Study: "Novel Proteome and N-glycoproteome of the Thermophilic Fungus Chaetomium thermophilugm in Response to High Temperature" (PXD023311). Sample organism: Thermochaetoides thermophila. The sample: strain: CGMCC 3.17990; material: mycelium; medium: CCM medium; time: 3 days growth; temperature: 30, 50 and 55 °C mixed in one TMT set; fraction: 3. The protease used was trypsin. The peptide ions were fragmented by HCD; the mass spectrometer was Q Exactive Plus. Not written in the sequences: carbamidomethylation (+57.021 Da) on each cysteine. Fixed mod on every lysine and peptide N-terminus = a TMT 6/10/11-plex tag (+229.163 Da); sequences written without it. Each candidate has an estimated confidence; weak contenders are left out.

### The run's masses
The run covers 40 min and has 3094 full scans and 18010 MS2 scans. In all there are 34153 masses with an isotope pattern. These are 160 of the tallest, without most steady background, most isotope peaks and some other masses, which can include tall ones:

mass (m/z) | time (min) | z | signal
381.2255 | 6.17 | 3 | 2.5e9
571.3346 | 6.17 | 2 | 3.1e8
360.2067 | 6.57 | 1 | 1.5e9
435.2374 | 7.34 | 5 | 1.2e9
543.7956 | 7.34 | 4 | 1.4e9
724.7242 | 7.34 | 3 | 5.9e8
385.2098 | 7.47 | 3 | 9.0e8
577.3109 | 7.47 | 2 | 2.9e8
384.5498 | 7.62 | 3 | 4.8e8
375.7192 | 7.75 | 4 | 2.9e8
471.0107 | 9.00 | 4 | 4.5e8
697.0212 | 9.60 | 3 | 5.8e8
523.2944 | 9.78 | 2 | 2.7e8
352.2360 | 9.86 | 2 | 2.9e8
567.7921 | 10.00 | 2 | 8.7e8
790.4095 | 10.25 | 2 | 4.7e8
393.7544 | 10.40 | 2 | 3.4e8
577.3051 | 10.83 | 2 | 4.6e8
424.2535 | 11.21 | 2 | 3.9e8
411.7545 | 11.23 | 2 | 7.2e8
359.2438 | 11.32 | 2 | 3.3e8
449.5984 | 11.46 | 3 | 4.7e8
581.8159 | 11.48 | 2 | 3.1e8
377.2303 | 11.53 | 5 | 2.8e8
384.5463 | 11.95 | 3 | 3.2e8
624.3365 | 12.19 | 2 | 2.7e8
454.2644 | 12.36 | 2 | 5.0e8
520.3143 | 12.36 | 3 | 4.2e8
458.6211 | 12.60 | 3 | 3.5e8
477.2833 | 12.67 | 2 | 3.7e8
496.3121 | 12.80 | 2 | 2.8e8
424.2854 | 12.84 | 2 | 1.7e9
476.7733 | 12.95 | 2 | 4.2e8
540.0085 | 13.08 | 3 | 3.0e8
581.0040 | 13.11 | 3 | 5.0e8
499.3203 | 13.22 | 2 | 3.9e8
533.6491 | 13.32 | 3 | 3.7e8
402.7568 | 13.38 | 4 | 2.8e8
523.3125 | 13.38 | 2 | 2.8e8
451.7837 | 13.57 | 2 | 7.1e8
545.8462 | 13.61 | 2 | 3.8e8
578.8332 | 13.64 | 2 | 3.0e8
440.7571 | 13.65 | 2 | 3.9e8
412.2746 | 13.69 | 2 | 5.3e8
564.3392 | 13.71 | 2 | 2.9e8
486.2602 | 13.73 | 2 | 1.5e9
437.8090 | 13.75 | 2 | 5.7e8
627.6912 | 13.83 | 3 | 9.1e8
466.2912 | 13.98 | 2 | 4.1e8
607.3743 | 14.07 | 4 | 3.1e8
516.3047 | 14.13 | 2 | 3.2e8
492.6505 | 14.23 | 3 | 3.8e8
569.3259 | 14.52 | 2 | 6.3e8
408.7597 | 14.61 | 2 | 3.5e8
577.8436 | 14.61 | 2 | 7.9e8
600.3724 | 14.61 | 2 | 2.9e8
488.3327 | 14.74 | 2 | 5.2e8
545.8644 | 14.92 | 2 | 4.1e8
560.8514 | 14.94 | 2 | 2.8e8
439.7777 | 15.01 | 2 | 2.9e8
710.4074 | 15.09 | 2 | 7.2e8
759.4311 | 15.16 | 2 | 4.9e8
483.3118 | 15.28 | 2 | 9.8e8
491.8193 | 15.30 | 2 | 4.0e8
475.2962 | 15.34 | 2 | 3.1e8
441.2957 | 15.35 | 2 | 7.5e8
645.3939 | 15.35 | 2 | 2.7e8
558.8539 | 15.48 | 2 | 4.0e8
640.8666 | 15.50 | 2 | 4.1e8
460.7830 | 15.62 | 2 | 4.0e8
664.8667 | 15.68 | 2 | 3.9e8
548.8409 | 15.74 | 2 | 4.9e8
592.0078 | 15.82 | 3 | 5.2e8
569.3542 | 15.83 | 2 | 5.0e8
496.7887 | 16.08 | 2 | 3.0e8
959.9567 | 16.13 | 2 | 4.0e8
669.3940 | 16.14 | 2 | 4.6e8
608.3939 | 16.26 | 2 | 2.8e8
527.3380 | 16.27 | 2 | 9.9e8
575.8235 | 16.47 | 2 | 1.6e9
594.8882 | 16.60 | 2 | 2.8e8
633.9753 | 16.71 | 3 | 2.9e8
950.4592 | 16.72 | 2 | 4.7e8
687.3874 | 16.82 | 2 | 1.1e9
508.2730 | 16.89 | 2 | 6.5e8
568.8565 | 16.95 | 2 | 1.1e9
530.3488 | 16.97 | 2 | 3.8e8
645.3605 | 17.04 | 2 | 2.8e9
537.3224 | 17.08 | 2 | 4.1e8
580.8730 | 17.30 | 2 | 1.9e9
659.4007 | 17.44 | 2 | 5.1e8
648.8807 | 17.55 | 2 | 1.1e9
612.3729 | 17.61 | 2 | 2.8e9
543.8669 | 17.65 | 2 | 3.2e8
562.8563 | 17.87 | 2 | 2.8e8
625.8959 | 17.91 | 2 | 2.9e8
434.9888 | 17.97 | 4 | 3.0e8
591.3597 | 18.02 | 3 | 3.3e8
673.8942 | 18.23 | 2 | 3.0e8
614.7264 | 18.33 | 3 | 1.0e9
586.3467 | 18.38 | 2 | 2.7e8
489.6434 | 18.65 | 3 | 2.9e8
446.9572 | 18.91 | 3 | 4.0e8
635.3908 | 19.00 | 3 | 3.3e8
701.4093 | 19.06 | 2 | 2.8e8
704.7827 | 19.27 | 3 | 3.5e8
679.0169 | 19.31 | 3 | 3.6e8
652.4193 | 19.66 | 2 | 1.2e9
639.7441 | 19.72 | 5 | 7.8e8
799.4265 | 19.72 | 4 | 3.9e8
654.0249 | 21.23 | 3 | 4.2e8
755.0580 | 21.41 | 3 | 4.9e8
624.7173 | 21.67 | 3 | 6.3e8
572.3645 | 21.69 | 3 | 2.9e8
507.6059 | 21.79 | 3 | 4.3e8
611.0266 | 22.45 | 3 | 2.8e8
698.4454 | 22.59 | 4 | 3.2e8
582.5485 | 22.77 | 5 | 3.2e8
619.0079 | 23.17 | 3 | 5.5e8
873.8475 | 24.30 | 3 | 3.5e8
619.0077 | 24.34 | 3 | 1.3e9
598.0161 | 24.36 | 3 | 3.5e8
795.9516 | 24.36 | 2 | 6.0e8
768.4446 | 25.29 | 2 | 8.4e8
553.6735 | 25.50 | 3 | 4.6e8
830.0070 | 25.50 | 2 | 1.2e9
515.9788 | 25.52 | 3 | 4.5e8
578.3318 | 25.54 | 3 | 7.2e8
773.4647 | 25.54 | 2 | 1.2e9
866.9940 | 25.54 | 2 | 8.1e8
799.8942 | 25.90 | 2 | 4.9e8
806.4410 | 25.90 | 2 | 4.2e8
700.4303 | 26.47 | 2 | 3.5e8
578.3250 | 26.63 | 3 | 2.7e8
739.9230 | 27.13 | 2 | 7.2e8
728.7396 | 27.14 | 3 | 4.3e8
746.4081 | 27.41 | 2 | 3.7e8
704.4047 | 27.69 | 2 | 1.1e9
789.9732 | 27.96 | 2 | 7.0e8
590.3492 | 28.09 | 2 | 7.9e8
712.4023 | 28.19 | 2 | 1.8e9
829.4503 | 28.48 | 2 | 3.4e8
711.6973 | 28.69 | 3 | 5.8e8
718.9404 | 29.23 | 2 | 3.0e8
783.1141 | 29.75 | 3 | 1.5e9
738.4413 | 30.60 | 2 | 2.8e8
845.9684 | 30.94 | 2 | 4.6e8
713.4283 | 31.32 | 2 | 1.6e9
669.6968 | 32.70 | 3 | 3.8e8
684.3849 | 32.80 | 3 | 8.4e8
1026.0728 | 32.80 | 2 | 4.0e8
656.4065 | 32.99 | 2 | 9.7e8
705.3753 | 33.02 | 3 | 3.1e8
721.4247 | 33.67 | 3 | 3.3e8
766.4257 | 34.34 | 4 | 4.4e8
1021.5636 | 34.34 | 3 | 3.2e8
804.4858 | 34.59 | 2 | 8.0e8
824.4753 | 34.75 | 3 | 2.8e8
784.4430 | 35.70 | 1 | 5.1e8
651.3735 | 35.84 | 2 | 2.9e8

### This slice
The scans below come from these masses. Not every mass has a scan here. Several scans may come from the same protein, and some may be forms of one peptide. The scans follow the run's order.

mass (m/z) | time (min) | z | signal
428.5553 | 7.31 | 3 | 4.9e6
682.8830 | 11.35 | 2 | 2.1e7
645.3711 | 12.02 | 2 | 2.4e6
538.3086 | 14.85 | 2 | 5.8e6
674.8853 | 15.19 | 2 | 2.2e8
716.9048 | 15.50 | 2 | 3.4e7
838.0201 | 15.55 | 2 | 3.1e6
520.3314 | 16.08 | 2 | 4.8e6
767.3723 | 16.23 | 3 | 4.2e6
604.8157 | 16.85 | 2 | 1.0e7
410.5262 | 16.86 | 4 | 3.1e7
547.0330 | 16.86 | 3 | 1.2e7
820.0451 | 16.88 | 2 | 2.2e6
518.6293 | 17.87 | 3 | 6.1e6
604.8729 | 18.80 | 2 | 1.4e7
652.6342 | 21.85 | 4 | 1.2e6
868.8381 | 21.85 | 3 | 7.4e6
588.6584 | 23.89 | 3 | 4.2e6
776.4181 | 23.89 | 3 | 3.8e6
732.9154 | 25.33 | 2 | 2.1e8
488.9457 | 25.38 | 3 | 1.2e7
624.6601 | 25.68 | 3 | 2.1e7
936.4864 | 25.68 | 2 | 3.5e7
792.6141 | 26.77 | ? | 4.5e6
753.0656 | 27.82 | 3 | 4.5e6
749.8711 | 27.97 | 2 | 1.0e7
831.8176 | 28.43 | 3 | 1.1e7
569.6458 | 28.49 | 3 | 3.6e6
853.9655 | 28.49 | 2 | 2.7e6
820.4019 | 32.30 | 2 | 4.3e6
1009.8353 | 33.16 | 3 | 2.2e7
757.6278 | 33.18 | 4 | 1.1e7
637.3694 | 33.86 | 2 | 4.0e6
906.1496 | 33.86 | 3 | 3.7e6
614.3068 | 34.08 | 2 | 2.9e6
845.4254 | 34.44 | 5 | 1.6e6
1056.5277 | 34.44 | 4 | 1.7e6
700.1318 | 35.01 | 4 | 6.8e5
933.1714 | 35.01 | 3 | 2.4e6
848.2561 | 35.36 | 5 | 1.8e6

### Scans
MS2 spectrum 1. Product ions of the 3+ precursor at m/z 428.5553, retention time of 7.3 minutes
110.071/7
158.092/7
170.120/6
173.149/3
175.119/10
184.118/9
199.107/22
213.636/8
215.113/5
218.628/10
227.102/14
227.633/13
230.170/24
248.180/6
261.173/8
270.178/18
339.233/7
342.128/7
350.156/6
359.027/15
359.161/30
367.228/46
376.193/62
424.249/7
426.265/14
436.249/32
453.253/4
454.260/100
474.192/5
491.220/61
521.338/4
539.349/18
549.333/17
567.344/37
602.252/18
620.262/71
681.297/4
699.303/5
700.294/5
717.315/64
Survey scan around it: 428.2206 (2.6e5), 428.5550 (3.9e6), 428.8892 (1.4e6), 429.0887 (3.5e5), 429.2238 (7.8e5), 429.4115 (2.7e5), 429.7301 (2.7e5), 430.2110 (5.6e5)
Possible sequences: {"HSLPEDGSGR": 0.99}
Identified fragments: 454.260 is b2, 620.262 is y6, 717.315 is y7, 376.193 is y4, 491.220 is y5, 367.228 is b1, 567.344 is b3, 436.249 is b2-18, 359.161 is y7^2, 230.170 is intact tag, 199.107 is internal-PE-28, 539.349 is a3, 602.252 is y6-18, 549.333 is b3-18, 426.265 is a2, 227.102 is internal-PE, 227.633 is b2^2, 218.628 is b2-18^2, 175.119 is y1, 184.118 is b1^2, 342.128 is internal-PED, 339.233 is a1, 110.071 is Imm-H, 158.092 is y1-17, 350.156 is y7-18^2, 699.303 is y7-18, 215.113 is y2-17, 474.192 is y5-17, 700.294 is y7-17

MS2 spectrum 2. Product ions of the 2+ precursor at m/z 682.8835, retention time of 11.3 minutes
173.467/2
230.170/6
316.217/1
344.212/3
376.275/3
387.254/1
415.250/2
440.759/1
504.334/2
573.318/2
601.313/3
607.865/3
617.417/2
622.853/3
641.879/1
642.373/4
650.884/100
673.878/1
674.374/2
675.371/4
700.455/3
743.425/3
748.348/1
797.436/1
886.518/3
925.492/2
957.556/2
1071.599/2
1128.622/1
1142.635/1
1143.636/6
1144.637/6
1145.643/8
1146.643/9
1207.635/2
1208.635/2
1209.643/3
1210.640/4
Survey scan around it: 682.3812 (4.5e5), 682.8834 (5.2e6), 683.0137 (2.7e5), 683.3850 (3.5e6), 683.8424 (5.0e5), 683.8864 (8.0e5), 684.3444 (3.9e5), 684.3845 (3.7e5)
Possible sequences: {"NAGEM(+15.99)IQK": 0.90}
Identified fragments: 650.884 is p-64^2, 230.170 is intact tag, 344.212 is b1, 376.275 is y1, 601.313 is b4, 886.518 is y6-64, 700.455 is y4-64, 415.250 is b2, 674.374 is p-17^2, 957.556 is y7-64, 504.334 is y2, 573.318 is a4, 925.492 is b7-64, 617.417 is y3, 797.436 is b6-64, 673.878 is p-18^2, 387.254 is a2, 316.217 is a1, 748.348 is b5

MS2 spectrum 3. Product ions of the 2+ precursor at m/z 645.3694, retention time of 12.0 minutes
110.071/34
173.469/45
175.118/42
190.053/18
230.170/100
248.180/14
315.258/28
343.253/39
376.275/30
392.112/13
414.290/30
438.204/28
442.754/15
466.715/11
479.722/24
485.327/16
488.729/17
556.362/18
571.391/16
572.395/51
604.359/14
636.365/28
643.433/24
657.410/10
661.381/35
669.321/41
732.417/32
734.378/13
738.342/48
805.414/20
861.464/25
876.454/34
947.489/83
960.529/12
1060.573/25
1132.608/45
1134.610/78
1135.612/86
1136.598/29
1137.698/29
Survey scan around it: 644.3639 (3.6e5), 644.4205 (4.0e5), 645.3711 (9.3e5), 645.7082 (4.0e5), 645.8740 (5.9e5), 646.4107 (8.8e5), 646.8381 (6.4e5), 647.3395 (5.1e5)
Possible sequences: {"IAAATSASAAAR": 0.99}
Identified fragments: 230.170 is intact tag, 947.489 is y11, 175.118 is y1, 343.253 is b1, 876.454 is y10, 414.290 is b2, 636.365 is p-18^2, 315.258 is a1, 805.414 is y9, 556.362 is b4, 485.327 is b3, 734.378 is y8, 657.410 is b5

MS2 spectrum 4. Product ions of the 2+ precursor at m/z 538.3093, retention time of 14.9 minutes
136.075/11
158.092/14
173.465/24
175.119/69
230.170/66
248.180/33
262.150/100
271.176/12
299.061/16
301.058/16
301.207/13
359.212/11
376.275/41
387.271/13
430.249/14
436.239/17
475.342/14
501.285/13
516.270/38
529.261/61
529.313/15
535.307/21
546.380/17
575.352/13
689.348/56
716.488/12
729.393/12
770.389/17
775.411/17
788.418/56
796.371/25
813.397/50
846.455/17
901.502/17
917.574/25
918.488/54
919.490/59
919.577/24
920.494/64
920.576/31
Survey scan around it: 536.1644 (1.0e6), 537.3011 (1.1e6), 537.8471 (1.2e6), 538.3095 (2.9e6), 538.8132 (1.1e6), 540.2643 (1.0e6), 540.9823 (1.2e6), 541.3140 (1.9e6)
Possible sequences: {"AVCEVIR": 0.95}
Identified fragments: 175.119 is y1, 230.170 is intact tag, 689.348 is b4, 788.418 is b5, 901.502 is b6, 775.411 is y6, 158.092 is y1-17, 387.271 is y3, 301.207 is b1, 271.176 is y2-17

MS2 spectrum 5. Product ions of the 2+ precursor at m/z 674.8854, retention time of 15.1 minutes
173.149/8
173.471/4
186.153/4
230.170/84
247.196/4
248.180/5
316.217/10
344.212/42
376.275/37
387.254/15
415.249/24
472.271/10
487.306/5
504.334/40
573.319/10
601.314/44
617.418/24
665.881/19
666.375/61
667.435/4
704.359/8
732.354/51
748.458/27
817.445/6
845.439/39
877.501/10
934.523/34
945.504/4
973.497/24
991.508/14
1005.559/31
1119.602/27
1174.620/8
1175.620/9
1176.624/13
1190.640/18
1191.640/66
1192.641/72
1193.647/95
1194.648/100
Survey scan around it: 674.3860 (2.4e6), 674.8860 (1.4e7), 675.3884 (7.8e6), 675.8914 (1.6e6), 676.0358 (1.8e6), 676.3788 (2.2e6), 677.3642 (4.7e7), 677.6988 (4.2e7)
Relative to scan 2, this peptide measures about 16.00 Da lighter. The peaks in common include that scan's b1, b2, b4, y1, y2 and y3. Shifted by that mass: scan 2's b5 to 732.354.
Possible sequences: {"NAGEMIQK": 0.99}
Identified fragments: 230.170 is intact tag, 666.375 is p-17^2, 732.354 is b5, 601.314 is b4, 344.212 is b1, 504.334 is y2, 845.439 is b6, 376.275 is y1, 934.523 is y6, 1005.559 is y7, 748.458 is y4, 973.497 is b7, 415.249 is b2, 617.418 is y3, 665.881 is p-18^2, 387.254 is a2, 573.319 is a4, 472.271 is b3, 316.217 is a1, 877.501 is y5, 704.359 is a5, 817.445 is a6, 487.306 is y2-17, 945.504 is a7

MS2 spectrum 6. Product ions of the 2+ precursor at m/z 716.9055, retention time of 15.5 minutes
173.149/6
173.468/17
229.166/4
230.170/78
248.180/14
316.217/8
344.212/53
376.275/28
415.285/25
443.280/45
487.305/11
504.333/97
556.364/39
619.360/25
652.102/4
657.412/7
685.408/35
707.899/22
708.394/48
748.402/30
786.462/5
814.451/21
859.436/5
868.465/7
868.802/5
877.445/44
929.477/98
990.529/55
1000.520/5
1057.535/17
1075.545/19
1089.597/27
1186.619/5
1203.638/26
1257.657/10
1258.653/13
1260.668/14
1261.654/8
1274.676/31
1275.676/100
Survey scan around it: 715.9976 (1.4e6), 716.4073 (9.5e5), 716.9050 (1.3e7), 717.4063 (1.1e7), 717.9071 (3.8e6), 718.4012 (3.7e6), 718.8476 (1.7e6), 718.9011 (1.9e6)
Possible sequences: {"NVLEEDQK": 0.99}
Identified fragments: 929.477 is b6, 504.333 is y2, 230.170 is intact tag, 990.529 is y6, 344.212 is b1, 708.394 is p-17^2, 443.280 is b2, 877.445 is y5, 556.364 is b3, 685.408 is b4, 748.402 is y4, 376.275 is y1, 1089.597 is y7, 415.285 is a2, 619.360 is y3, 707.899 is p-18^2, 814.451 is b5, 1057.535 is b7, 487.305 is y2-17, 316.217 is a1, 657.412 is a4, 859.436 is y5-18

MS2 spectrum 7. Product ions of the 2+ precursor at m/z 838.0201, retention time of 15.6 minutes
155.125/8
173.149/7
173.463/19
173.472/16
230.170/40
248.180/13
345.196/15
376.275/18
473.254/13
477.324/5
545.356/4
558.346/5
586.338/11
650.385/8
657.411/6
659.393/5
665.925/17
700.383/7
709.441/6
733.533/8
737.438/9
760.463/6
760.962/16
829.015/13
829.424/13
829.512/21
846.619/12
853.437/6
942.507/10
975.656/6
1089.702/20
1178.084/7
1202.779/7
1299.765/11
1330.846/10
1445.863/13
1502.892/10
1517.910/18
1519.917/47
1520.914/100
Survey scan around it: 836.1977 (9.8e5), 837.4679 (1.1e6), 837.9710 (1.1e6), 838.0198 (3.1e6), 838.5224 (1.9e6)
Possible sequences: {"DQINELKK": 0.99}
Identified fragments: 230.170 is intact tag, 829.512 is p-17^2, 1089.702 is y5, 376.275 is y1, 665.925 is y7^2, 345.196 is b1, 829.015 is p-18^2, 473.254 is b2, 829.424 is b5, 846.619 is y3, 1299.765 is b7, 586.338 is b3, 1330.846 is y7, 942.507 is b6, 733.533 is y2, 650.385 is b7^2, 700.383 is b4, 1202.779 is y6, 657.411 is y7-17^2, 975.656 is y4, 558.346 is a3, 545.356 is y5^2

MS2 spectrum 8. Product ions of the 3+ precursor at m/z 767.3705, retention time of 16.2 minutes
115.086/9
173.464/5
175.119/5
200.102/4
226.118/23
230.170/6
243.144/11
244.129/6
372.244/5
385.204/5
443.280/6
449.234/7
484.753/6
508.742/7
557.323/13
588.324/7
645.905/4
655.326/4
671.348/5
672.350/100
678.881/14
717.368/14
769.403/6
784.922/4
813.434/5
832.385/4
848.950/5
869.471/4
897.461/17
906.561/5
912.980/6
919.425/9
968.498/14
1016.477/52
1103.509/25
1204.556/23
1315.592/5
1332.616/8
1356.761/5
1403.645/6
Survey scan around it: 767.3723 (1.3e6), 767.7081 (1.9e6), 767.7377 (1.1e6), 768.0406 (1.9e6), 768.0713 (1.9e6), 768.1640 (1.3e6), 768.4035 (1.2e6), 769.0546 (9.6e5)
Possible sequences: {"AAANDPQAQTSPSDEGWVAR": 0.99}
Identified fragments: 672.350 is b5, 1016.477 is y9, 1103.509 is y10, 1204.556 is y11, 226.118 is internal-PQ, 897.461 is b7, 968.498 is b8, 717.368 is y6, 557.323 is b4, 919.425 is y8, 1332.616 is y12, 588.324 is y5, 508.742 is y9^2, 1403.645 is y13, 230.170 is intact tag, 769.403 is b6, 443.280 is b3, 175.119 is y1, 1315.592 is y12-17, 372.244 is b2, 200.102 is internal-QA, 655.326 is b5-17, 869.471 is a7

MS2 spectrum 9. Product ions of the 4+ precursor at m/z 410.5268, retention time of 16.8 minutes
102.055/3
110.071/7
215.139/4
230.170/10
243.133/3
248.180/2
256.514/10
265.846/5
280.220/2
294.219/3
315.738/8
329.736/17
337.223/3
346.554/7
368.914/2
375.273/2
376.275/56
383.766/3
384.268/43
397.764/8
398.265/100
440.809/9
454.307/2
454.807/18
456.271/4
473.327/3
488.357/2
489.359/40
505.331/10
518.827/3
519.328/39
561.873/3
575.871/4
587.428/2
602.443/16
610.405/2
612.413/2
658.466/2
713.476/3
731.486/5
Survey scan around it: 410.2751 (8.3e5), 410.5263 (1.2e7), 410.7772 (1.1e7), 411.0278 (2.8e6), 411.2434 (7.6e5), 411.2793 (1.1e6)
Possible sequences: {"KAHLELLK": 0.99}
Identified fragments: 398.265 is b3^2, 376.275 is y1, 489.359 is y2, 519.328 is b5^2, 454.807 is b4^2, 329.736 is b2^2, 602.443 is y3, 230.170 is intact tag, 110.071 is Imm-H, 346.554 is b5^3, 265.846 is b3^3, 731.486 is y4, 575.871 is b6^2, 215.139 is internal-LE-28, 713.476 is y4-18, 243.133 is internal-LE, 294.219 is b1^2, 102.055 is Imm-E, 658.466 is b2, 587.428 is b1

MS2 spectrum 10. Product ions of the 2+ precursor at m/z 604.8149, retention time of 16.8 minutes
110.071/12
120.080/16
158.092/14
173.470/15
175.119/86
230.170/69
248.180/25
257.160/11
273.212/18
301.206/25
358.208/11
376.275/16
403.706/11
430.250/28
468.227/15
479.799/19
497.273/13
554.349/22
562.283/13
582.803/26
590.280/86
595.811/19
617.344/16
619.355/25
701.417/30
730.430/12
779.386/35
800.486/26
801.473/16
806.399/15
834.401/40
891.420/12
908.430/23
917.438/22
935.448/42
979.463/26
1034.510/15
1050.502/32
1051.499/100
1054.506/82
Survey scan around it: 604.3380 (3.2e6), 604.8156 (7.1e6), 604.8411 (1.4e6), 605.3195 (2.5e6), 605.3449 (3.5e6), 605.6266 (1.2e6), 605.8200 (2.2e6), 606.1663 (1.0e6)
Possible sequences: {"AECPFTVR": 0.99}
Identified fragments: 590.280 is b3, 175.119 is y1, 230.170 is intact tag, 935.448 is b6, 834.401 is b5, 779.386 is y6, 430.250 is b2, 619.355 is y5, 301.206 is b1, 908.430 is y7, 917.438 is b6-18, 595.811 is p-18^2, 273.212 is a1, 120.080 is Imm-F, 1034.510 is b7, 158.092 is y1-17, 562.283 is a3, 257.160 is y2-17, 358.208 is y3-17

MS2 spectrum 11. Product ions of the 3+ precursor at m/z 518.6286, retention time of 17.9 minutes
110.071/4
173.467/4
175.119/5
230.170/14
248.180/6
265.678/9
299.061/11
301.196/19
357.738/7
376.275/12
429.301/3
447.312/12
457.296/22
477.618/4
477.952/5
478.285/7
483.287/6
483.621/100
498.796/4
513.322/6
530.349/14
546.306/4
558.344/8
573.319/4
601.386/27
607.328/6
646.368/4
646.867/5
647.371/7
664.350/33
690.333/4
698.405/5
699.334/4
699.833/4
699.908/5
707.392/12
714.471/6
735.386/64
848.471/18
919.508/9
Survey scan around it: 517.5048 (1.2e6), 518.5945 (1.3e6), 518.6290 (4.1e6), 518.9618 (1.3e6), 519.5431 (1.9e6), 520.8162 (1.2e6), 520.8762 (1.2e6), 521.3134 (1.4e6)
Possible sequences: unknown

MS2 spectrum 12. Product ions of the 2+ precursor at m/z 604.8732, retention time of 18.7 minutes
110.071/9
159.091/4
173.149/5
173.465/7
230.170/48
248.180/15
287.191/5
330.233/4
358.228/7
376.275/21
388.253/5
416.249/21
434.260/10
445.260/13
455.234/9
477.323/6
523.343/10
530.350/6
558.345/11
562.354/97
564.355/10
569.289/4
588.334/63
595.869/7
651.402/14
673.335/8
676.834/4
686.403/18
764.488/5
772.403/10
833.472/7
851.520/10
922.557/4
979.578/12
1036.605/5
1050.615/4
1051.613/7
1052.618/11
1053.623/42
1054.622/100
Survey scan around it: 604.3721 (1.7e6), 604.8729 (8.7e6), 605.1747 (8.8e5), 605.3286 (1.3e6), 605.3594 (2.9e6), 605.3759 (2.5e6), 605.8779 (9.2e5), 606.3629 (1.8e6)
Possible sequences: {"GASIQFK": 0.99}
Identified fragments: 230.170 is intact tag, 376.275 is y1, 686.403 is b5, 651.402 is y3, 445.260 is b3, 558.345 is b4, 523.343 is y2, 851.520 is y5, 358.228 is b2, 833.472 is b6, 595.869 is p-18^2, 530.350 is a4, 287.191 is b1, 764.488 is y4, 330.233 is a2, 922.557 is y6

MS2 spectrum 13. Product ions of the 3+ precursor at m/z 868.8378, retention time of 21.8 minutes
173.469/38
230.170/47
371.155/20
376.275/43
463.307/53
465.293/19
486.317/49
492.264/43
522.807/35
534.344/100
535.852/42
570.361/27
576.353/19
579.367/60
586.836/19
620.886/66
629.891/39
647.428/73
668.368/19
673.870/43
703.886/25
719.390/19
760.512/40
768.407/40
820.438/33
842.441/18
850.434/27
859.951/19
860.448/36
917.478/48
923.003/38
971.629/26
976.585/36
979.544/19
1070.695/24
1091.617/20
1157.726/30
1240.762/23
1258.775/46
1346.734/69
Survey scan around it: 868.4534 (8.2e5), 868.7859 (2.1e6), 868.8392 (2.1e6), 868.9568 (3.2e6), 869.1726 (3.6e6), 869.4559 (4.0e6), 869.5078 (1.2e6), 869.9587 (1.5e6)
Possible sequences: {"KALAEVSTPGTDSELIASK": 0.99}
Identified fragments: 534.344 is y3, 647.428 is y4, 1346.734 is y11, 620.886 is b8-18^2, 579.367 is b7^2, 463.307 is y2, 486.317 is b5^2, 917.478 is y16^2, 230.170 is intact tag, 1258.775 is b8, 376.275 is y1, 673.870 is y11^2, 535.852 is b6^2, 760.512 is y5, 629.891 is b8^2, 923.003 is b14^2, 976.585 is y7, 1157.726 is b7, 570.361 is b7-18^2, 971.629 is b5, 1070.695 is b6, 1240.762 is b8-18, 371.155 is internal-PGTD, 1091.617 is y8, 979.544 is b15^2

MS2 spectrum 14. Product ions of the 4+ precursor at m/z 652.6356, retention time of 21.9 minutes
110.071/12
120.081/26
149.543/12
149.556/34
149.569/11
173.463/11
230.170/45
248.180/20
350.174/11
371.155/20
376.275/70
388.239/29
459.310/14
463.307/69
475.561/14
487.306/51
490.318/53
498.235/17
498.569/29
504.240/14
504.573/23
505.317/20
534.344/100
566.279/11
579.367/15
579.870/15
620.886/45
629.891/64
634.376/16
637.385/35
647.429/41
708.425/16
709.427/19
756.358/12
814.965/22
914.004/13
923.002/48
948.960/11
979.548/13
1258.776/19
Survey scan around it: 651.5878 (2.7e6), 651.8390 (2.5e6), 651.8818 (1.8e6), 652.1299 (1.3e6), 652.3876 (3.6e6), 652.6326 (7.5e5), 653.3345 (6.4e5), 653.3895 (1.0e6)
Possible sequences: {"KALAEVSTPGTDSELIASK as its M+3 isotope": 0.90}
Identified fragments: 534.344 is y3, 376.275 is y1, 463.307 is y2, 629.891 is b8^2, 923.002 is b14^2, 620.886 is b8-18^2, 230.170 is intact tag, 647.429 is y4, 814.965 is b12^2, 371.155 is internal-PGTD, 1258.776 is b8, 579.870 is b7^2 iso1, 579.367 is b7^2, 914.004 is b14-18^2, 979.548 is b15^2

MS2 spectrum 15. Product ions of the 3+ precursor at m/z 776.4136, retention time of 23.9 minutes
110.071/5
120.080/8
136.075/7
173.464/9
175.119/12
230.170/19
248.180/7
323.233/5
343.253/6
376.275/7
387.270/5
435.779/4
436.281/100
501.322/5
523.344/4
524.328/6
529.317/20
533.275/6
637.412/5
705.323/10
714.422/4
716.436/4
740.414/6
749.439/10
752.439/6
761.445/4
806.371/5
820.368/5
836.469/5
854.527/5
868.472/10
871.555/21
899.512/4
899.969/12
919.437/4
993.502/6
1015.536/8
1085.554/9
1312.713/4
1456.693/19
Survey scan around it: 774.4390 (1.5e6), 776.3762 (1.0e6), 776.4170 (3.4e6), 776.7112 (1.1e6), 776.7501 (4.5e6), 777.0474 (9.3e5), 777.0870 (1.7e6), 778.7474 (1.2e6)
Possible sequences: {"LGEPNQFYYDPELKR": 0.90}
Identified fragments: 436.281 is y5^2, 871.555 is y5, 529.317 is b3, 1456.693 is b10, 230.170 is intact tag, 899.969 is y12^2, 175.119 is y1, 868.472 is b6, 1015.536 is b7, 120.080 is Imm-F, 136.075 is Imm-Y, 740.414 is b5, 343.253 is b1, 854.527 is y5-17, 501.322 is a3, 323.233 is y3^2, 1312.713 is y8
Another precursor seems to contribute: CDVESVNTDELSPEFK, charge 3, m/z 776.39; its peaks: 376.275 is y1, 523.344 is y2, 749.439 is y4, 820.368 is b5, 836.469 is y5, 919.437 is b6

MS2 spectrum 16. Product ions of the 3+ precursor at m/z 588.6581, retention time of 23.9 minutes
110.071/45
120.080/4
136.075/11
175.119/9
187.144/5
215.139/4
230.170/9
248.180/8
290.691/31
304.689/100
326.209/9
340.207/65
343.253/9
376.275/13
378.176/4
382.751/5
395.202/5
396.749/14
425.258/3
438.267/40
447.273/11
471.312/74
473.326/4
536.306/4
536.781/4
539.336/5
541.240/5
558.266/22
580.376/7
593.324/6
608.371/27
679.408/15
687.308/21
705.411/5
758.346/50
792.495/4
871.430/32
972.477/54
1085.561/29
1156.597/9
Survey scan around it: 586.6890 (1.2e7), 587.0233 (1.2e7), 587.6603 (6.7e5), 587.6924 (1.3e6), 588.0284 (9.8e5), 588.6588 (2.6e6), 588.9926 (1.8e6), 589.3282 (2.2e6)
Possible sequences: {"LQHALTLAEYGYR": 0.99}
Identified fragments: 304.689 is b3^2, 471.312 is b2, 340.207 is b4^2, 972.477 is y8, 758.346 is y6, 110.071 is Imm-H, 438.267 is b6-18^2, 871.430 is y7, 1085.561 is y9, 608.371 is b3, 558.266 is y4, 687.308 is y5, 679.408 is b4, 396.749 is b5^2, 136.075 is Imm-Y, 447.273 is b6^2, 230.170 is intact tag, 175.119 is y1, 343.253 is b1, 1156.597 is y10, 580.376 is a3, 539.336 is b8^2, 395.202 is y3, 187.144 is internal-LT-28, 541.240 is y4-17, 378.176 is y3-17, 215.139 is internal-LT, 792.495 is b5

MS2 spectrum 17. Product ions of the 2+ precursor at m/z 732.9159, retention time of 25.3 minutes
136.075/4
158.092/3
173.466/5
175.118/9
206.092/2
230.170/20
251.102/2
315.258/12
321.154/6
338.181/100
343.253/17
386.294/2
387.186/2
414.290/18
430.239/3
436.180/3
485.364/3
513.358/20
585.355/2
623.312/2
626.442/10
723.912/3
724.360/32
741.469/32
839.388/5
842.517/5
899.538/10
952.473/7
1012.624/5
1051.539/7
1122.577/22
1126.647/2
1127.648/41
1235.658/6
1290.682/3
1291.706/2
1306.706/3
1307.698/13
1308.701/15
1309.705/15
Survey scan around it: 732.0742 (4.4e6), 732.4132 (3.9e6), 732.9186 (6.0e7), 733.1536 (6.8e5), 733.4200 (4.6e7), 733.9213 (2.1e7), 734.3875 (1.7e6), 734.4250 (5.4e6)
Possible sequences: {"IAVIDTGIDYR": 0.99}
Identified fragments: 338.181 is y2, 1127.648 is b9, 741.469 is b5, 724.360 is y6, 1122.577 is y10, 513.358 is b3, 230.170 is intact tag, 414.290 is b2, 343.253 is b1, 315.258 is a1, 899.538 is b7, 626.442 is b4, 175.118 is y1, 952.473 is y8, 1051.539 is y9, 321.154 is y2-17, 842.517 is b6, 839.388 is y7, 1012.624 is b8, 136.075 is Imm-Y, 485.364 is a3, 158.092 is y1-17, 723.912 is p-18^2, 436.180 is y3-17, 386.294 is a2, 623.312 is y5, 387.186 is internal-IDTG

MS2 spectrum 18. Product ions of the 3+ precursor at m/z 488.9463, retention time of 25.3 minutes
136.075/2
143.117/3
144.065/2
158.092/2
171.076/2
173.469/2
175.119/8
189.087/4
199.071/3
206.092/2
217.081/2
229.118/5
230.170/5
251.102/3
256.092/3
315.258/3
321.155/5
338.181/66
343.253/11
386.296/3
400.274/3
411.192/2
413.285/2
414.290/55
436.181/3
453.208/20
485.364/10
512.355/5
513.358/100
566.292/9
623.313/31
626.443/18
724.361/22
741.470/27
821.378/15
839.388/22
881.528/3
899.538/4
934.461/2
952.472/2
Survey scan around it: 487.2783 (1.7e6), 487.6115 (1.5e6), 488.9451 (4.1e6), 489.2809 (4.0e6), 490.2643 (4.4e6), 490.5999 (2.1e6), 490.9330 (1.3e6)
The same neutral mass as scan 17, in a different charge state and at about the same time. Recurring here: scan 17's b5, b7, y1, y2, y5, y6, y7 and y8.
Possible sequences: {"IAVIDTGIDYR": 0.99}
Identified fragments: 513.358 is b3, 338.181 is y2, 414.290 is b2, 623.313 is y5, 741.470 is b5, 839.388 is y7, 724.361 is y6, 453.208 is y3, 626.443 is b4, 821.378 is y7-18, 343.253 is b1, 485.364 is a3, 566.292 is y4, 175.119 is y1, 229.118 is internal-ID, 230.170 is intact tag, 321.155 is y2-17, 899.538 is b7, 189.087 is internal-DT-28, 315.258 is a1, 881.528 is b7-18, 199.071 is internal-DT-18, 436.181 is y3-17, 386.296 is a2, 158.092 is y1-17, 934.461 is y8-18, 136.075 is Imm-Y, 411.192 is y7-18^2, 952.472 is y8, 217.081 is internal-DT

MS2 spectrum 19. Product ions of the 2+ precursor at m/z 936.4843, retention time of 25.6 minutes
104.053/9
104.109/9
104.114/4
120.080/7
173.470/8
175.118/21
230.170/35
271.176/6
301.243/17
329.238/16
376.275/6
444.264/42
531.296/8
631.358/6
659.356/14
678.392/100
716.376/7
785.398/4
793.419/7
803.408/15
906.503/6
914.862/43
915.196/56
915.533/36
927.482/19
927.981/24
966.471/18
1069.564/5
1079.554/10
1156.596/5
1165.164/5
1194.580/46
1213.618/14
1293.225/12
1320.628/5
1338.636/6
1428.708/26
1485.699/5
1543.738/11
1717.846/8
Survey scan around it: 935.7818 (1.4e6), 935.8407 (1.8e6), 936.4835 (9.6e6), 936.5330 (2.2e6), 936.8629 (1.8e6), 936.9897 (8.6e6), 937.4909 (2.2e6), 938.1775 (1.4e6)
Possible sequences: {"VDSQGSYIDGSFVLR": 0.99}
Identified fragments: 678.392 is y6, 1194.580 is b9, 444.264 is b2, 230.170 is intact tag, 1428.708 is y13, 927.981 is p-17^2, 175.118 is y1, 927.482 is p-18^2, 966.471 is b7, 301.243 is a1, 329.238 is b1, 803.408 is b6, 659.356 is b4, 1213.618 is y11, 1543.738 is y14, 1079.554 is b8, 531.296 is b3, 793.419 is y7, 120.080 is Imm-F, 716.376 is b5, 906.503 is y8, 271.176 is y2-17, 1338.636 is b11, 631.358 is a4, 1320.628 is b11-18, 1069.564 is y9, 1156.596 is y10, 1485.699 is b12, 785.398 is b6-18

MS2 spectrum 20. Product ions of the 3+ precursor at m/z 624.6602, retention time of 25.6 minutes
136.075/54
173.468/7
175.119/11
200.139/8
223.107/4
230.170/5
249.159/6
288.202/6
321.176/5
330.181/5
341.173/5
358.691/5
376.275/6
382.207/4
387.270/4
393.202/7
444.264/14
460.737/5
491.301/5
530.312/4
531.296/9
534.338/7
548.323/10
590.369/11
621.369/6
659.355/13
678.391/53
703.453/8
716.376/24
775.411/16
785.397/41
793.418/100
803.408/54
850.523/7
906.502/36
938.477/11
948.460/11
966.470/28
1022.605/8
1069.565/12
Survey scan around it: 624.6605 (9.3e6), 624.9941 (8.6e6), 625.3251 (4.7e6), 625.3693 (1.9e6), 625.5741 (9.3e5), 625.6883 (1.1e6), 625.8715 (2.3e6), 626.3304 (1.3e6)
The same neutral mass as scan 19, at another charge and at about the same time. The peaks in common include scan 19's b5, b6, b7, y1, y6, y7, y8 and y9.
Possible sequences: {"VDSQGSYIDGSFVLR": 0.99}
Identified fragments: 793.418 is y7, 803.408 is b6, 136.075 is Imm-Y, 678.391 is y6, 785.397 is b6-18, 906.502 is y8, 966.470 is b7, 716.376 is b5, 775.411 is y7-18, 444.264 is b2, 659.355 is b4, 1069.565 is y9, 175.119 is y1, 938.477 is a7, 948.460 is b7-18, 531.296 is b3, 534.338 is y4, 621.369 is y5, 288.202 is y2, 230.170 is intact tag, 387.270 is y3

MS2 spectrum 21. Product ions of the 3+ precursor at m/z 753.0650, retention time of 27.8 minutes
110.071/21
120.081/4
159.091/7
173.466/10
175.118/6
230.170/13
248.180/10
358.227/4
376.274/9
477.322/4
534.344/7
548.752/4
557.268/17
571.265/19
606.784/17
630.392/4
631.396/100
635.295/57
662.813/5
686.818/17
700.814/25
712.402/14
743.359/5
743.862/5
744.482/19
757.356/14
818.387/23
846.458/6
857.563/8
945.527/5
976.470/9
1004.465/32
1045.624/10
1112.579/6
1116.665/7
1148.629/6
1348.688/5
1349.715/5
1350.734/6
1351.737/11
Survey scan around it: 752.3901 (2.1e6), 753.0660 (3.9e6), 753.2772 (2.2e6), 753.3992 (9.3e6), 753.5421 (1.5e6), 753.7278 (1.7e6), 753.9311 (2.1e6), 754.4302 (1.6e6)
Possible sequences: {"QSEFN(-17.03)WHAGMLLPGTK": 0.50, "Q(-17.03)SEFNWHAGMLLPGTK": 0.10}
Positional isomers that this scan does not fully resolve.
Identified fragments for the first candidate: 631.396 is y4, 635.295 is b9^2, 1004.465 is b6, 700.814 is b10^2, 818.387 is b5, 110.071 is Imm-H, 571.265 is b7^2, 744.482 is y5, 606.784 is b8^2, 757.356 is b11^2, 230.170 is intact tag, 1045.624 is y8, 976.470 is a6, 376.274 is y1, 857.563 is y6, 534.344 is y3, 159.091 is Imm-W, 1116.665 is y9, 358.227 is b1, 120.081 is Imm-F, 477.322 is y2

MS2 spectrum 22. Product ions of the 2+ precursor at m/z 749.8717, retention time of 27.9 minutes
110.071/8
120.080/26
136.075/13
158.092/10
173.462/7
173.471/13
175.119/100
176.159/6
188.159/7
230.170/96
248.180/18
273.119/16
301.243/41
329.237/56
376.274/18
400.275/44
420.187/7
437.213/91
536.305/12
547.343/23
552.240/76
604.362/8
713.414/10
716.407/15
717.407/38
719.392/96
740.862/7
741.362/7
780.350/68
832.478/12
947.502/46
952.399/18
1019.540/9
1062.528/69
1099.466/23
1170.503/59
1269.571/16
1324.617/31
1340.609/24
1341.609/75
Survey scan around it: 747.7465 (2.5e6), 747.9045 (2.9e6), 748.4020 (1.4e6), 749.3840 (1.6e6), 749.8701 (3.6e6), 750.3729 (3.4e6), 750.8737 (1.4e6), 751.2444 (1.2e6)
Possible sequences: {"VAFGDIDDFN(+0.98)R": 0.99}
Identified fragments: 175.119 is y1, 719.392 is b5, 230.170 is intact tag, 437.213 is y3, 552.240 is y4, 1062.528 is b8, 780.350 is y6, 1170.503 is y10, 329.237 is b1, 947.502 is b7, 400.275 is b2, 301.243 is a1, 1324.617 is b10, 120.080 is Imm-F, 547.343 is b3, 1099.466 is y9, 952.399 is y8, 273.119 is y2-17, 832.478 is b6, 158.092 is y1-17, 604.362 is b4, 741.362 is p-17^2, 420.187 is y3-17, 740.862 is p-18^2

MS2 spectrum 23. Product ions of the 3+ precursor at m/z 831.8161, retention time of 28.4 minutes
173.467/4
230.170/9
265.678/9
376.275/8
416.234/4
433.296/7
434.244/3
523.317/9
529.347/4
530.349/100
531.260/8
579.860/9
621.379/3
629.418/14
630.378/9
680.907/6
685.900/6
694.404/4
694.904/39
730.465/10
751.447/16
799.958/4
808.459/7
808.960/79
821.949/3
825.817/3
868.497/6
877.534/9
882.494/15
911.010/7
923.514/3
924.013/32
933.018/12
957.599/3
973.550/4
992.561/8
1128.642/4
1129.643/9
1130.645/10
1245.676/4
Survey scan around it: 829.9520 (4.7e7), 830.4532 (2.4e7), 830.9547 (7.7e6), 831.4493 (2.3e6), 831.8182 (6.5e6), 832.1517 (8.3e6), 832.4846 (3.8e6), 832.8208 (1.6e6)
Possible sequences: {"LKSEELTELDFTVPGK": 0.99}
Identified fragments: 530.349 is y3, 808.960 is b10^2, 694.904 is b8^2, 924.013 is b12-18^2, 751.447 is b9^2, 882.494 is b11^2, 629.418 is y4, 933.018 is b12^2, 730.465 is y5, 230.170 is intact tag, 630.378 is b7^2, 579.860 is b6^2, 265.678 is y3^2, 523.317 is b5^2, 877.534 is y6, 992.561 is y7, 376.275 is y1, 433.296 is y2, 685.900 is b8-18^2, 973.550 is b13-18^2, 799.958 is b10-18^2, 825.817 is p-18^3, 621.379 is b7-18^2

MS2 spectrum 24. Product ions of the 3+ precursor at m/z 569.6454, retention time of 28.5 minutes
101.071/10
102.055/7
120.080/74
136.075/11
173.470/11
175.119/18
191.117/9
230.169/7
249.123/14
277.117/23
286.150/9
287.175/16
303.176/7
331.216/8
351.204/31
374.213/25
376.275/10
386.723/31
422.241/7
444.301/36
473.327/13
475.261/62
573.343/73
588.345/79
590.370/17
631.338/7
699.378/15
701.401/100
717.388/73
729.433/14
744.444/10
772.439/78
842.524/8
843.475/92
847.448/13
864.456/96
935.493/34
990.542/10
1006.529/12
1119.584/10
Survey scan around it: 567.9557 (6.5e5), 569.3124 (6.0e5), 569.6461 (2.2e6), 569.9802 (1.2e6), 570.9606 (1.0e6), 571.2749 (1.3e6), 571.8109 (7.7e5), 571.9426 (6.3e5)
Possible sequences: {"TIEQAAFELTAQR": 0.99}
Identified fragments: 701.401 is b4, 864.456 is y7, 843.475 is b6, 588.345 is y5, 772.439 is b5, 120.080 is Imm-F, 717.388 is y6, 573.343 is b3, 475.261 is y4, 444.301 is b2, 935.493 is y8, 374.213 is y3, 277.117 is internal-FE, 175.119 is y1, 699.378 is y6-18, 249.123 is internal-FE-28, 1006.529 is y9, 101.071 is Imm-Q, 1119.584 is b8, 744.444 is a5, 990.542 is b7, 286.150 is y2-17, 331.216 is b1, 303.176 is y2, 102.055 is Imm-E, 230.169 is intact tag

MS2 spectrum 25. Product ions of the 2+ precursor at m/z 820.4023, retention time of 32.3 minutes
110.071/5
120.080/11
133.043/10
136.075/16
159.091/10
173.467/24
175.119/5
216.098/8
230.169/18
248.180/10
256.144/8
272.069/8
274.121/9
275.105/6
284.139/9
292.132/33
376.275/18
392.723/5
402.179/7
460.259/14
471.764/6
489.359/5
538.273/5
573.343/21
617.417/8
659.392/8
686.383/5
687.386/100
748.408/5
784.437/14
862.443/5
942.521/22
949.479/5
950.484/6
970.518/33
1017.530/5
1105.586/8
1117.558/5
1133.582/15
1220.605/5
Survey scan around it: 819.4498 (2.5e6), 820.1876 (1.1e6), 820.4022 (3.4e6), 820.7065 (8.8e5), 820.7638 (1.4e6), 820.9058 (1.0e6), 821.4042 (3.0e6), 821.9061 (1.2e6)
Possible sequences: {"TELNPWYSQCL": 0.99}
Identified fragments: 687.386 is b4, 292.132 is y2, 970.518 is b6, 942.521 is a6, 573.343 is b3, 230.169 is intact tag, 136.075 is Imm-Y, 1133.582 is b7, 460.259 is b2, 784.437 is b5, 159.091 is Imm-W, 133.043 is Imm-C(cam), 274.121 is y2-18, 284.139 is internal-PW, 659.392 is a4, 1105.586 is a7, 256.144 is internal-PW-28, 216.098 is internal-SQ, 402.179 is y3-18, 1220.605 is b8

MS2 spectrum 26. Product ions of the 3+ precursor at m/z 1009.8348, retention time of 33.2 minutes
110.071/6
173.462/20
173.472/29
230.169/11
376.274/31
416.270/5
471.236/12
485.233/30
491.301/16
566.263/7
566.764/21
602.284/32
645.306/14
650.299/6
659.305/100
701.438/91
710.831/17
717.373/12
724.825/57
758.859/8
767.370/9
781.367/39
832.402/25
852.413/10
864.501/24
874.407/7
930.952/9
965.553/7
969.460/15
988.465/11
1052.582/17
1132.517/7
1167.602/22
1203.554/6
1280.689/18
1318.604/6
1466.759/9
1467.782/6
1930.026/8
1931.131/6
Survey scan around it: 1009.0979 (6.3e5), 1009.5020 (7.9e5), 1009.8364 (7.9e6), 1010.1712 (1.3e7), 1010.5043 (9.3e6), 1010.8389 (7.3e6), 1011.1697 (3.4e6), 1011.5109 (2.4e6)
Possible sequences: {"SVWDDHYANMLWLDSTYPIDK": 0.99}
Identified fragments: 659.305 is b9^2, 701.438 is y4, 724.825 is b10^2, 781.367 is b11^2, 602.284 is b8^2, 376.274 is y1, 485.233 is b6^2, 832.402 is b5, 864.501 is y5, 1167.602 is y8, 566.764 is b7^2, 1280.689 is y9, 1052.582 is y7, 491.301 is y2, 969.460 is b6, 717.373 is b4, 988.465 is b14^2, 230.169 is intact tag, 1466.759 is y10, 930.952 is b13^2, 1132.517 is b7, 874.407 is b12^2, 965.553 is y6, 1203.554 is b8, 110.071 is Imm-H, 650.299 is b9-18^2, 416.270 is b2

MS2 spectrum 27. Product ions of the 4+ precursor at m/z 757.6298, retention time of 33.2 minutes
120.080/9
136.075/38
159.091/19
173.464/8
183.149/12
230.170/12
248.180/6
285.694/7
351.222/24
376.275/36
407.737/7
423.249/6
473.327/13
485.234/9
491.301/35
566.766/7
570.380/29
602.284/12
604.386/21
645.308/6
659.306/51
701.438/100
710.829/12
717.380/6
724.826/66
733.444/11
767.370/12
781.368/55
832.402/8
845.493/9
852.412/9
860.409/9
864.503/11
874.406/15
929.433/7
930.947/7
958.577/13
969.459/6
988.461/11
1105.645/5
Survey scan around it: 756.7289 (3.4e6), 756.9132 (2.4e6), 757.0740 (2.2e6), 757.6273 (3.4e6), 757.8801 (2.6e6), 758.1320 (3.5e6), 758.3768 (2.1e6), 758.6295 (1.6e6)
Same neutral mass as scan 26, at another charge and at about the same time. The peaks in common include that scan's b11^2, b12^2, b13^2, b14^2, y1, y2, y4 and y5.
Possible sequences: {"SVWDDHYANMLWLDSTYPIDK": 0.99}
Identified fragments: 701.438 is y4, 724.826 is b10^2, 781.368 is b11^2, 659.306 is b9^2, 136.075 is Imm-Y, 376.275 is y1, 491.301 is y2, 351.222 is y4^2, 604.386 is y3, 159.091 is Imm-W, 874.406 is b12^2, 230.170 is intact tag, 602.284 is b8^2, 864.503 is y5, 988.461 is b14^2, 485.234 is b6^2, 832.402 is b5, 930.947 is b13^2, 566.766 is b7^2, 717.380 is b4, 969.459 is b6

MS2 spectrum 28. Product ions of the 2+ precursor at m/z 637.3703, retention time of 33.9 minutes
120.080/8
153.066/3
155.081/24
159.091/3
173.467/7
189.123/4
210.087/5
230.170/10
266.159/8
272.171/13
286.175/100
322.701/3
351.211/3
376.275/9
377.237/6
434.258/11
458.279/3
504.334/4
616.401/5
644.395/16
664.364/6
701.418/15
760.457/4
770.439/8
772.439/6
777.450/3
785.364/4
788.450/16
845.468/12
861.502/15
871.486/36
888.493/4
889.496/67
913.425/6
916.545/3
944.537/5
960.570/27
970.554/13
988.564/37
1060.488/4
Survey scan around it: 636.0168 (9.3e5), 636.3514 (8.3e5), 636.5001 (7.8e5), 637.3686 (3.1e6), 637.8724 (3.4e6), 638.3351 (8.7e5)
Possible sequences: {"FGPIGSTVPGL": 0.99}
Identified fragments: 286.175 is y3, 889.496 is b7, 988.564 is b8, 871.486 is b7-18, 960.570 is a8, 155.081 is internal-GP, 788.450 is b6, 644.395 is b4, 861.502 is a7, 701.418 is b5, 970.554 is b8-18, 434.258 is b2, 230.170 is intact tag, 120.080 is Imm-F, 770.439 is b6-18, 377.237 is b1, 616.401 is a4, 760.457 is a6, 189.123 is y2

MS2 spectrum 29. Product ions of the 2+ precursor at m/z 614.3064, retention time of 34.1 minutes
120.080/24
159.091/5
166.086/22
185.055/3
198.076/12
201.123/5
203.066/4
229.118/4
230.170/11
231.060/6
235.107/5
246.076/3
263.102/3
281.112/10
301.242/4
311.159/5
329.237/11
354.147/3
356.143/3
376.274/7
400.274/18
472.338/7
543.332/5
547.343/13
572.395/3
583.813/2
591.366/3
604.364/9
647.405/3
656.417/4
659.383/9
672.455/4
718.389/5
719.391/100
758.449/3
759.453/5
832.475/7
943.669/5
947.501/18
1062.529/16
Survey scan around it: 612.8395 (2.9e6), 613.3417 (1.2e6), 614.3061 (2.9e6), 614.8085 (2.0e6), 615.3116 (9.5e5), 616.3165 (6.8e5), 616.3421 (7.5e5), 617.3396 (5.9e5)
Against scan 22, this peptide measures about 271.13 Da lighter. Shared peaks include scan 22's b1, b2, b3, b4, b5, b6, b7 and b8. Moved by the same mass: that scan's y3 to 166.086 (y1 here), y4 to 281.112 (y2 here).
Possible sequences: {"VAFGDIDDF": 0.99}
Identified fragments: 719.391 is b5, 120.080 is Imm-F, 166.086 is y1, 400.274 is b2, 947.501 is b7, 1062.529 is b8, 547.343 is b3, 230.170 is intact tag, 329.237 is b1, 281.112 is y2, 604.364 is b4, 832.475 is b6, 231.060 is internal-DD, 201.123 is internal-DI-28, 301.242 is a1, 229.118 is internal-DI, 203.066 is internal-DD-28, 263.102 is y2-18

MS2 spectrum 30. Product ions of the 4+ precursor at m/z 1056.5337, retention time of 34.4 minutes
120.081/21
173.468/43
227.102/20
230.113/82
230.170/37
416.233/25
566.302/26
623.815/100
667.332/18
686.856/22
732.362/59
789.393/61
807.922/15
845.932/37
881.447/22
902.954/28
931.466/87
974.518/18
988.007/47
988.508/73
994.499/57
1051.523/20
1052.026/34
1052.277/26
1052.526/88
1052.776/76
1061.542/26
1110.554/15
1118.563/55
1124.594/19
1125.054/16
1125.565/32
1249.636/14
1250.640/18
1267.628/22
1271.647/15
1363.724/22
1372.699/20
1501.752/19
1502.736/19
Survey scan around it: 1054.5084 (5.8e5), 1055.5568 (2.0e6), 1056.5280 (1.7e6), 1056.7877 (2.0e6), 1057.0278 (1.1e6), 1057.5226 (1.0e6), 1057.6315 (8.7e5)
Possible sequences: {"ADFLRPSDDSPFINGIFNPEFIETFYPQSSASRAR as its M+2 isotope": 0.85}
Identified fragments: 623.815 is b9^2, 931.466 is b15^2, 988.508 is b16^2 iso1, 789.393 is b12^2, 1118.563 is b18^2, 988.007 is b16^2, 845.932 is b13^2, 230.170 is intact tag, 902.954 is b14^2, 566.302 is b8^2, 1061.542 is b17^2, 416.233 is b2, 120.081 is Imm-F, 227.102 is internal-PE, 1051.523 is p-18^4, 667.332 is b10^2

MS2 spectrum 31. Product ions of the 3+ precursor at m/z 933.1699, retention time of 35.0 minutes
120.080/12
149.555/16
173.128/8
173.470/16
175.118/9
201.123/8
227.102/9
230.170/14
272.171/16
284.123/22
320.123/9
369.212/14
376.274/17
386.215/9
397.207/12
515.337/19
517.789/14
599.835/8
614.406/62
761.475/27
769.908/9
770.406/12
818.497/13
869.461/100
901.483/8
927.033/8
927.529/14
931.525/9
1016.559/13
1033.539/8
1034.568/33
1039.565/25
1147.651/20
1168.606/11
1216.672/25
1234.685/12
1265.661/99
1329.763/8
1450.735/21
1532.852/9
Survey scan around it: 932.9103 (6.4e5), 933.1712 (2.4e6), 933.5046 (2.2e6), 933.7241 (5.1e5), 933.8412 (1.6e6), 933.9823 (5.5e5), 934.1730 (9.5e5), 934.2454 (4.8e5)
Possible sequences: {"ATLVFGDTLSLGQPEGLPSLWNPR": 0.99}
Identified fragments: 869.461 is y7, 1265.661 is y11, 614.406 is b4, 1034.568 is b8, 761.475 is b5, 1039.565 is y9, 1216.672 is b10-18, 284.123 is internal-PEG, 1450.735 is y13, 1147.651 is b9, 515.337 is b3, 272.171 is y2, 230.170 is intact tag, 818.497 is b6, 1016.559 is b8-18, 397.207 is internal-PEGL, 1234.685 is b10, 120.080 is Imm-F, 1168.606 is y10, 227.102 is internal-PE, 175.118 is y1, 320.123 is internal-FGD, 1532.852 is b13, 386.215 is y3, 173.128 is internal-LS-28, 1329.763 is b11-18, 201.123 is internal-LS

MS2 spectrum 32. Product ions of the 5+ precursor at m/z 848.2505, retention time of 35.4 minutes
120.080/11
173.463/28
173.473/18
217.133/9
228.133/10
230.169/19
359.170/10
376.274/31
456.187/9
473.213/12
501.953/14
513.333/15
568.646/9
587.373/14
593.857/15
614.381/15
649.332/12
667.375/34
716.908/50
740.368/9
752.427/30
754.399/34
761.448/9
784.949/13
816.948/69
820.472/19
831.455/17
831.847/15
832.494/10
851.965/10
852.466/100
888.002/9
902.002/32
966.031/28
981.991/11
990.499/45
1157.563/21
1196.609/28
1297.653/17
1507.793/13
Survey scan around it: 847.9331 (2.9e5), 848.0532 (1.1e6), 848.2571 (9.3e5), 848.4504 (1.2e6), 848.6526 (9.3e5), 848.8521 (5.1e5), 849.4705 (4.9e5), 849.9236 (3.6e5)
Possible sequences: {"LKEIEDM(+15.99)VAEAVQIN(+0.98)VPFNNPITGFCAFTHK": 0.40, "LKEIEDM(+15.99)VAEAVQINVPFNNPITGFCAFTHK as its M+1 isotope": 0.40, "LKEIEDM(+15.99)VAEAVQINVPFNN(+0.98)PITGFCAFTHK": 0.05}
A deamidated peptide is hard to tell from a heavier isotope of the unmodified one.
Identified fragments for the first candidate: 852.466 is b11^2, 816.948 is b10^2, 716.908 is b8^2, 990.499 is y15^2, 667.375 is b7^2, 754.399 is y11^2, 902.002 is b12^2, 376.274 is y1, 752.427 is b9^2, 966.031 is b13^2, 1196.609 is y8, 230.169 is intact tag, 1297.653 is y9, 593.857 is b6^2, 614.381 is y3, 513.333 is y2, 1507.793 is y11, 473.213 is internal-PFNN, 649.332 is y9^2, 981.991 is y15-17^2, 120.080 is Imm-F, 228.133 is internal-VQ, 832.494 is y5, 359.170 is internal-PFN, 761.448 is y4

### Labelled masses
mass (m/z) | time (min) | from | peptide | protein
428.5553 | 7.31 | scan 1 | HSLPEDGSGR | Trafficking protein particle complex subunit 11 domain-containing protein (G0SAM9)
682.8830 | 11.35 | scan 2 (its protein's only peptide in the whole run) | NAGEM(+15.99)IQK | ATP synthase subunit gamma (G0SCM3) (rests on one peptide)
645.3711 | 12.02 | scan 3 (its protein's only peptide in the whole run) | IAAATSASAAAR | SPX domain-containing protein (G0S006) (rests on one peptide)
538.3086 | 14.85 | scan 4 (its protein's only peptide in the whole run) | AVCEVIR | Phosphoinositide phospholipase C (G0RYT5) (rests on one peptide)
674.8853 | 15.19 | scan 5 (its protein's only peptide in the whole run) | NAGEMIQK | ATP synthase subunit gamma (G0SCM3) (rests on one peptide)
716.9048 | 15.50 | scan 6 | NVLEEDQK | Ribosomal protein (G0S6G0)
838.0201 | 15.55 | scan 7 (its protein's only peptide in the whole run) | DQINELKK | 2-nitropropane dioxygenase-like protein (G0S8M6) (rests on one peptide)
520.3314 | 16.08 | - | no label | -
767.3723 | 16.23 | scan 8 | AAANDPQAQTSPSDEGWVAR | BAH domain-containing protein (G0SCI9)
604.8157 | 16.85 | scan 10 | AECPFTVR | BAH domain-containing protein (G0SCI9)
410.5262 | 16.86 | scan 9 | KAHLELLK | L-ornithine N(5)-monooxygenase [NAD(P)H] (G0S8B7)
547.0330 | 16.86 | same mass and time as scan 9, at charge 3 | KAHLELLK | L-ornithine N(5)-monooxygenase [NAD(P)H] (G0S8B7)
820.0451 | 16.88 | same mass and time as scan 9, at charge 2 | KAHLELLK | L-ornithine N(5)-monooxygenase [NAD(P)H] (G0S8B7)
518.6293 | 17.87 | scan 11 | no label | -
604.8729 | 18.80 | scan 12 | GASIQFK | Serine-type endopeptidase-like protein (G0S8P3)
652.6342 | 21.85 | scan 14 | KALAEVSTPGTDSELIASK as its M+3 isotope | Ribosomal protein (G0S6G0)
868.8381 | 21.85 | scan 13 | KALAEVSTPGTDSELIASK | Ribosomal protein (G0S6G0)
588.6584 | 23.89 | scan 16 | LQHALTLAEYGYR | Protein transport protein sec16 (G0SGV0)
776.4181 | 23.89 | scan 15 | LGEPNQFYYDPELKR | Protein transport protein sec16 (G0SGV0)
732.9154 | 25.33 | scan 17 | IAVIDTGIDYR | Serine-type endopeptidase-like protein (G0S8P3)
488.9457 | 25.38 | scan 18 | IAVIDTGIDYR | Serine-type endopeptidase-like protein (G0S8P3)
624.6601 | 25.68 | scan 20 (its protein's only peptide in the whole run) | VDSQGSYIDGSFVLR | Peptidase A1 domain-containing protein (G0S3I8) (rests on one peptide)
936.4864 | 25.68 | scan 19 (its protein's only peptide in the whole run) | VDSQGSYIDGSFVLR | Peptidase A1 domain-containing protein (G0S3I8) (rests on one peptide)
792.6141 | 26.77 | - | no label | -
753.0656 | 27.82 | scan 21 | QSEFN(-17.03)WHAGMLLPGTK (only a guess) | L-ornithine N(5)-monooxygenase [NAD(P)H] (G0S8B7), if the peptide is right
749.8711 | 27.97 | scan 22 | VAFGDIDDFN(+0.98)R | Glucanase (G0S477)
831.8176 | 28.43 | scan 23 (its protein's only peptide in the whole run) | LKSEELTELDFTVPGK | Uncharacterized protein (G0SEB8) (rests on one peptide)
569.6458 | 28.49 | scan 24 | TIEQAAFELTAQR | Trafficking protein particle complex subunit 11 domain-containing protein (G0SAM9)
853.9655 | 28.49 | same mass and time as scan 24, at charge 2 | TIEQAAFELTAQR | Trafficking protein particle complex subunit 11 domain-containing protein (G0SAM9)
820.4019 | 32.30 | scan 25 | TELNPWYSQCL | Glucanase (G0S477)
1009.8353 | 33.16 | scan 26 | SVWDDHYANMLWLDSTYPIDK | Glucanase (G0S477)
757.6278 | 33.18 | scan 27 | SVWDDHYANMLWLDSTYPIDK | Glucanase (G0S477)
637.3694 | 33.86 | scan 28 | FGPIGSTVPGL | Glucanase (G0S477)
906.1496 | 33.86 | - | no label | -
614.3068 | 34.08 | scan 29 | VAFGDIDDF | Glucanase (G0S477)
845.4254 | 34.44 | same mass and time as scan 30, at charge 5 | ADFLRPSDDSPFINGIFNPEFIETFYPQSSASRAR as its M+2 isotope | L-ornithine N(5)-monooxygenase [NAD(P)H] (G0S8B7)
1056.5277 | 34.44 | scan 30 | ADFLRPSDDSPFINGIFNPEFIETFYPQSSASRAR as its M+2 isotope | L-ornithine N(5)-monooxygenase [NAD(P)H] (G0S8B7)
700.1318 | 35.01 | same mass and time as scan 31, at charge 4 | ATLVFGDTLSLGQPEGLPSLWNPR | Serine-type endopeptidase-like protein (G0S8P3)
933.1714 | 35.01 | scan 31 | ATLVFGDTLSLGQPEGLPSLWNPR | Serine-type endopeptidase-like protein (G0S8P3)
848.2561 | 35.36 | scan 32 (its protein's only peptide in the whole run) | LKEIEDM(+15.99)VAEAVQIN(+0.98)VPFNNPITGFCAFTHK (uncertain) | homocitrate synthase (G0S969) (rests on one peptide)

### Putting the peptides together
- Scans 1 and 24: 2 peptides of Trafficking protein particle complex subunit 11 domain-containing protein (CTHT_0042850, G0SAM9, Chaetomium thermophilum). These scans cover residues 1048-1057 and 1063-1075 of its 1259 residues.
- Scans 6, 13 and 14: 2 peptides of Ribosomal protein (CTHT_0034790, G0S6G0, Chaetomium thermophilum). These scans cover residues 110-128 and 324-331 of its 339 residues.
- Scans 8 and 10: 2 peptides of BAH domain-containing protein (CTHT_0057400, G0SCI9, Chaetomium thermophilum). These scans cover residues 18-25 and 118-137 of its 645 residues.
- Scans 9 and 30: 2 peptides of L-ornithine N(5)-monooxygenase [NAD(P)H] (CTHT_0021170, G0S8B7, Chaetomium thermophilum). These scans cover residues 289-323 and 414-421 of its 491 residues. Scan 21 may belong here too.
- Scans 12, 17, 18 and 31: 3 peptides of Serine-type endopeptidase-like protein (CTHT_0039850, G0S8P3, Chaetomium thermophilum). These scans cover residues 70-76, 157-167 and 815-838 of its 919 residues.
- Scans 15 and 16: 2 peptides of Protein transport protein sec16 (CTHT_0067660, G0SGV0, Chaetomium thermophilum). These scans cover residues 1574-1586 and 2163-2177 of its 2320 residues.
- Scans 22, 25, 26, 27, 28 and 29: 5 peptides of Glucanase (CTHT_0031000, G0S477, Chaetomium thermophilum). These scans cover residues 358-368, 388-408, 445-455 and 520-530 of its 530 residues.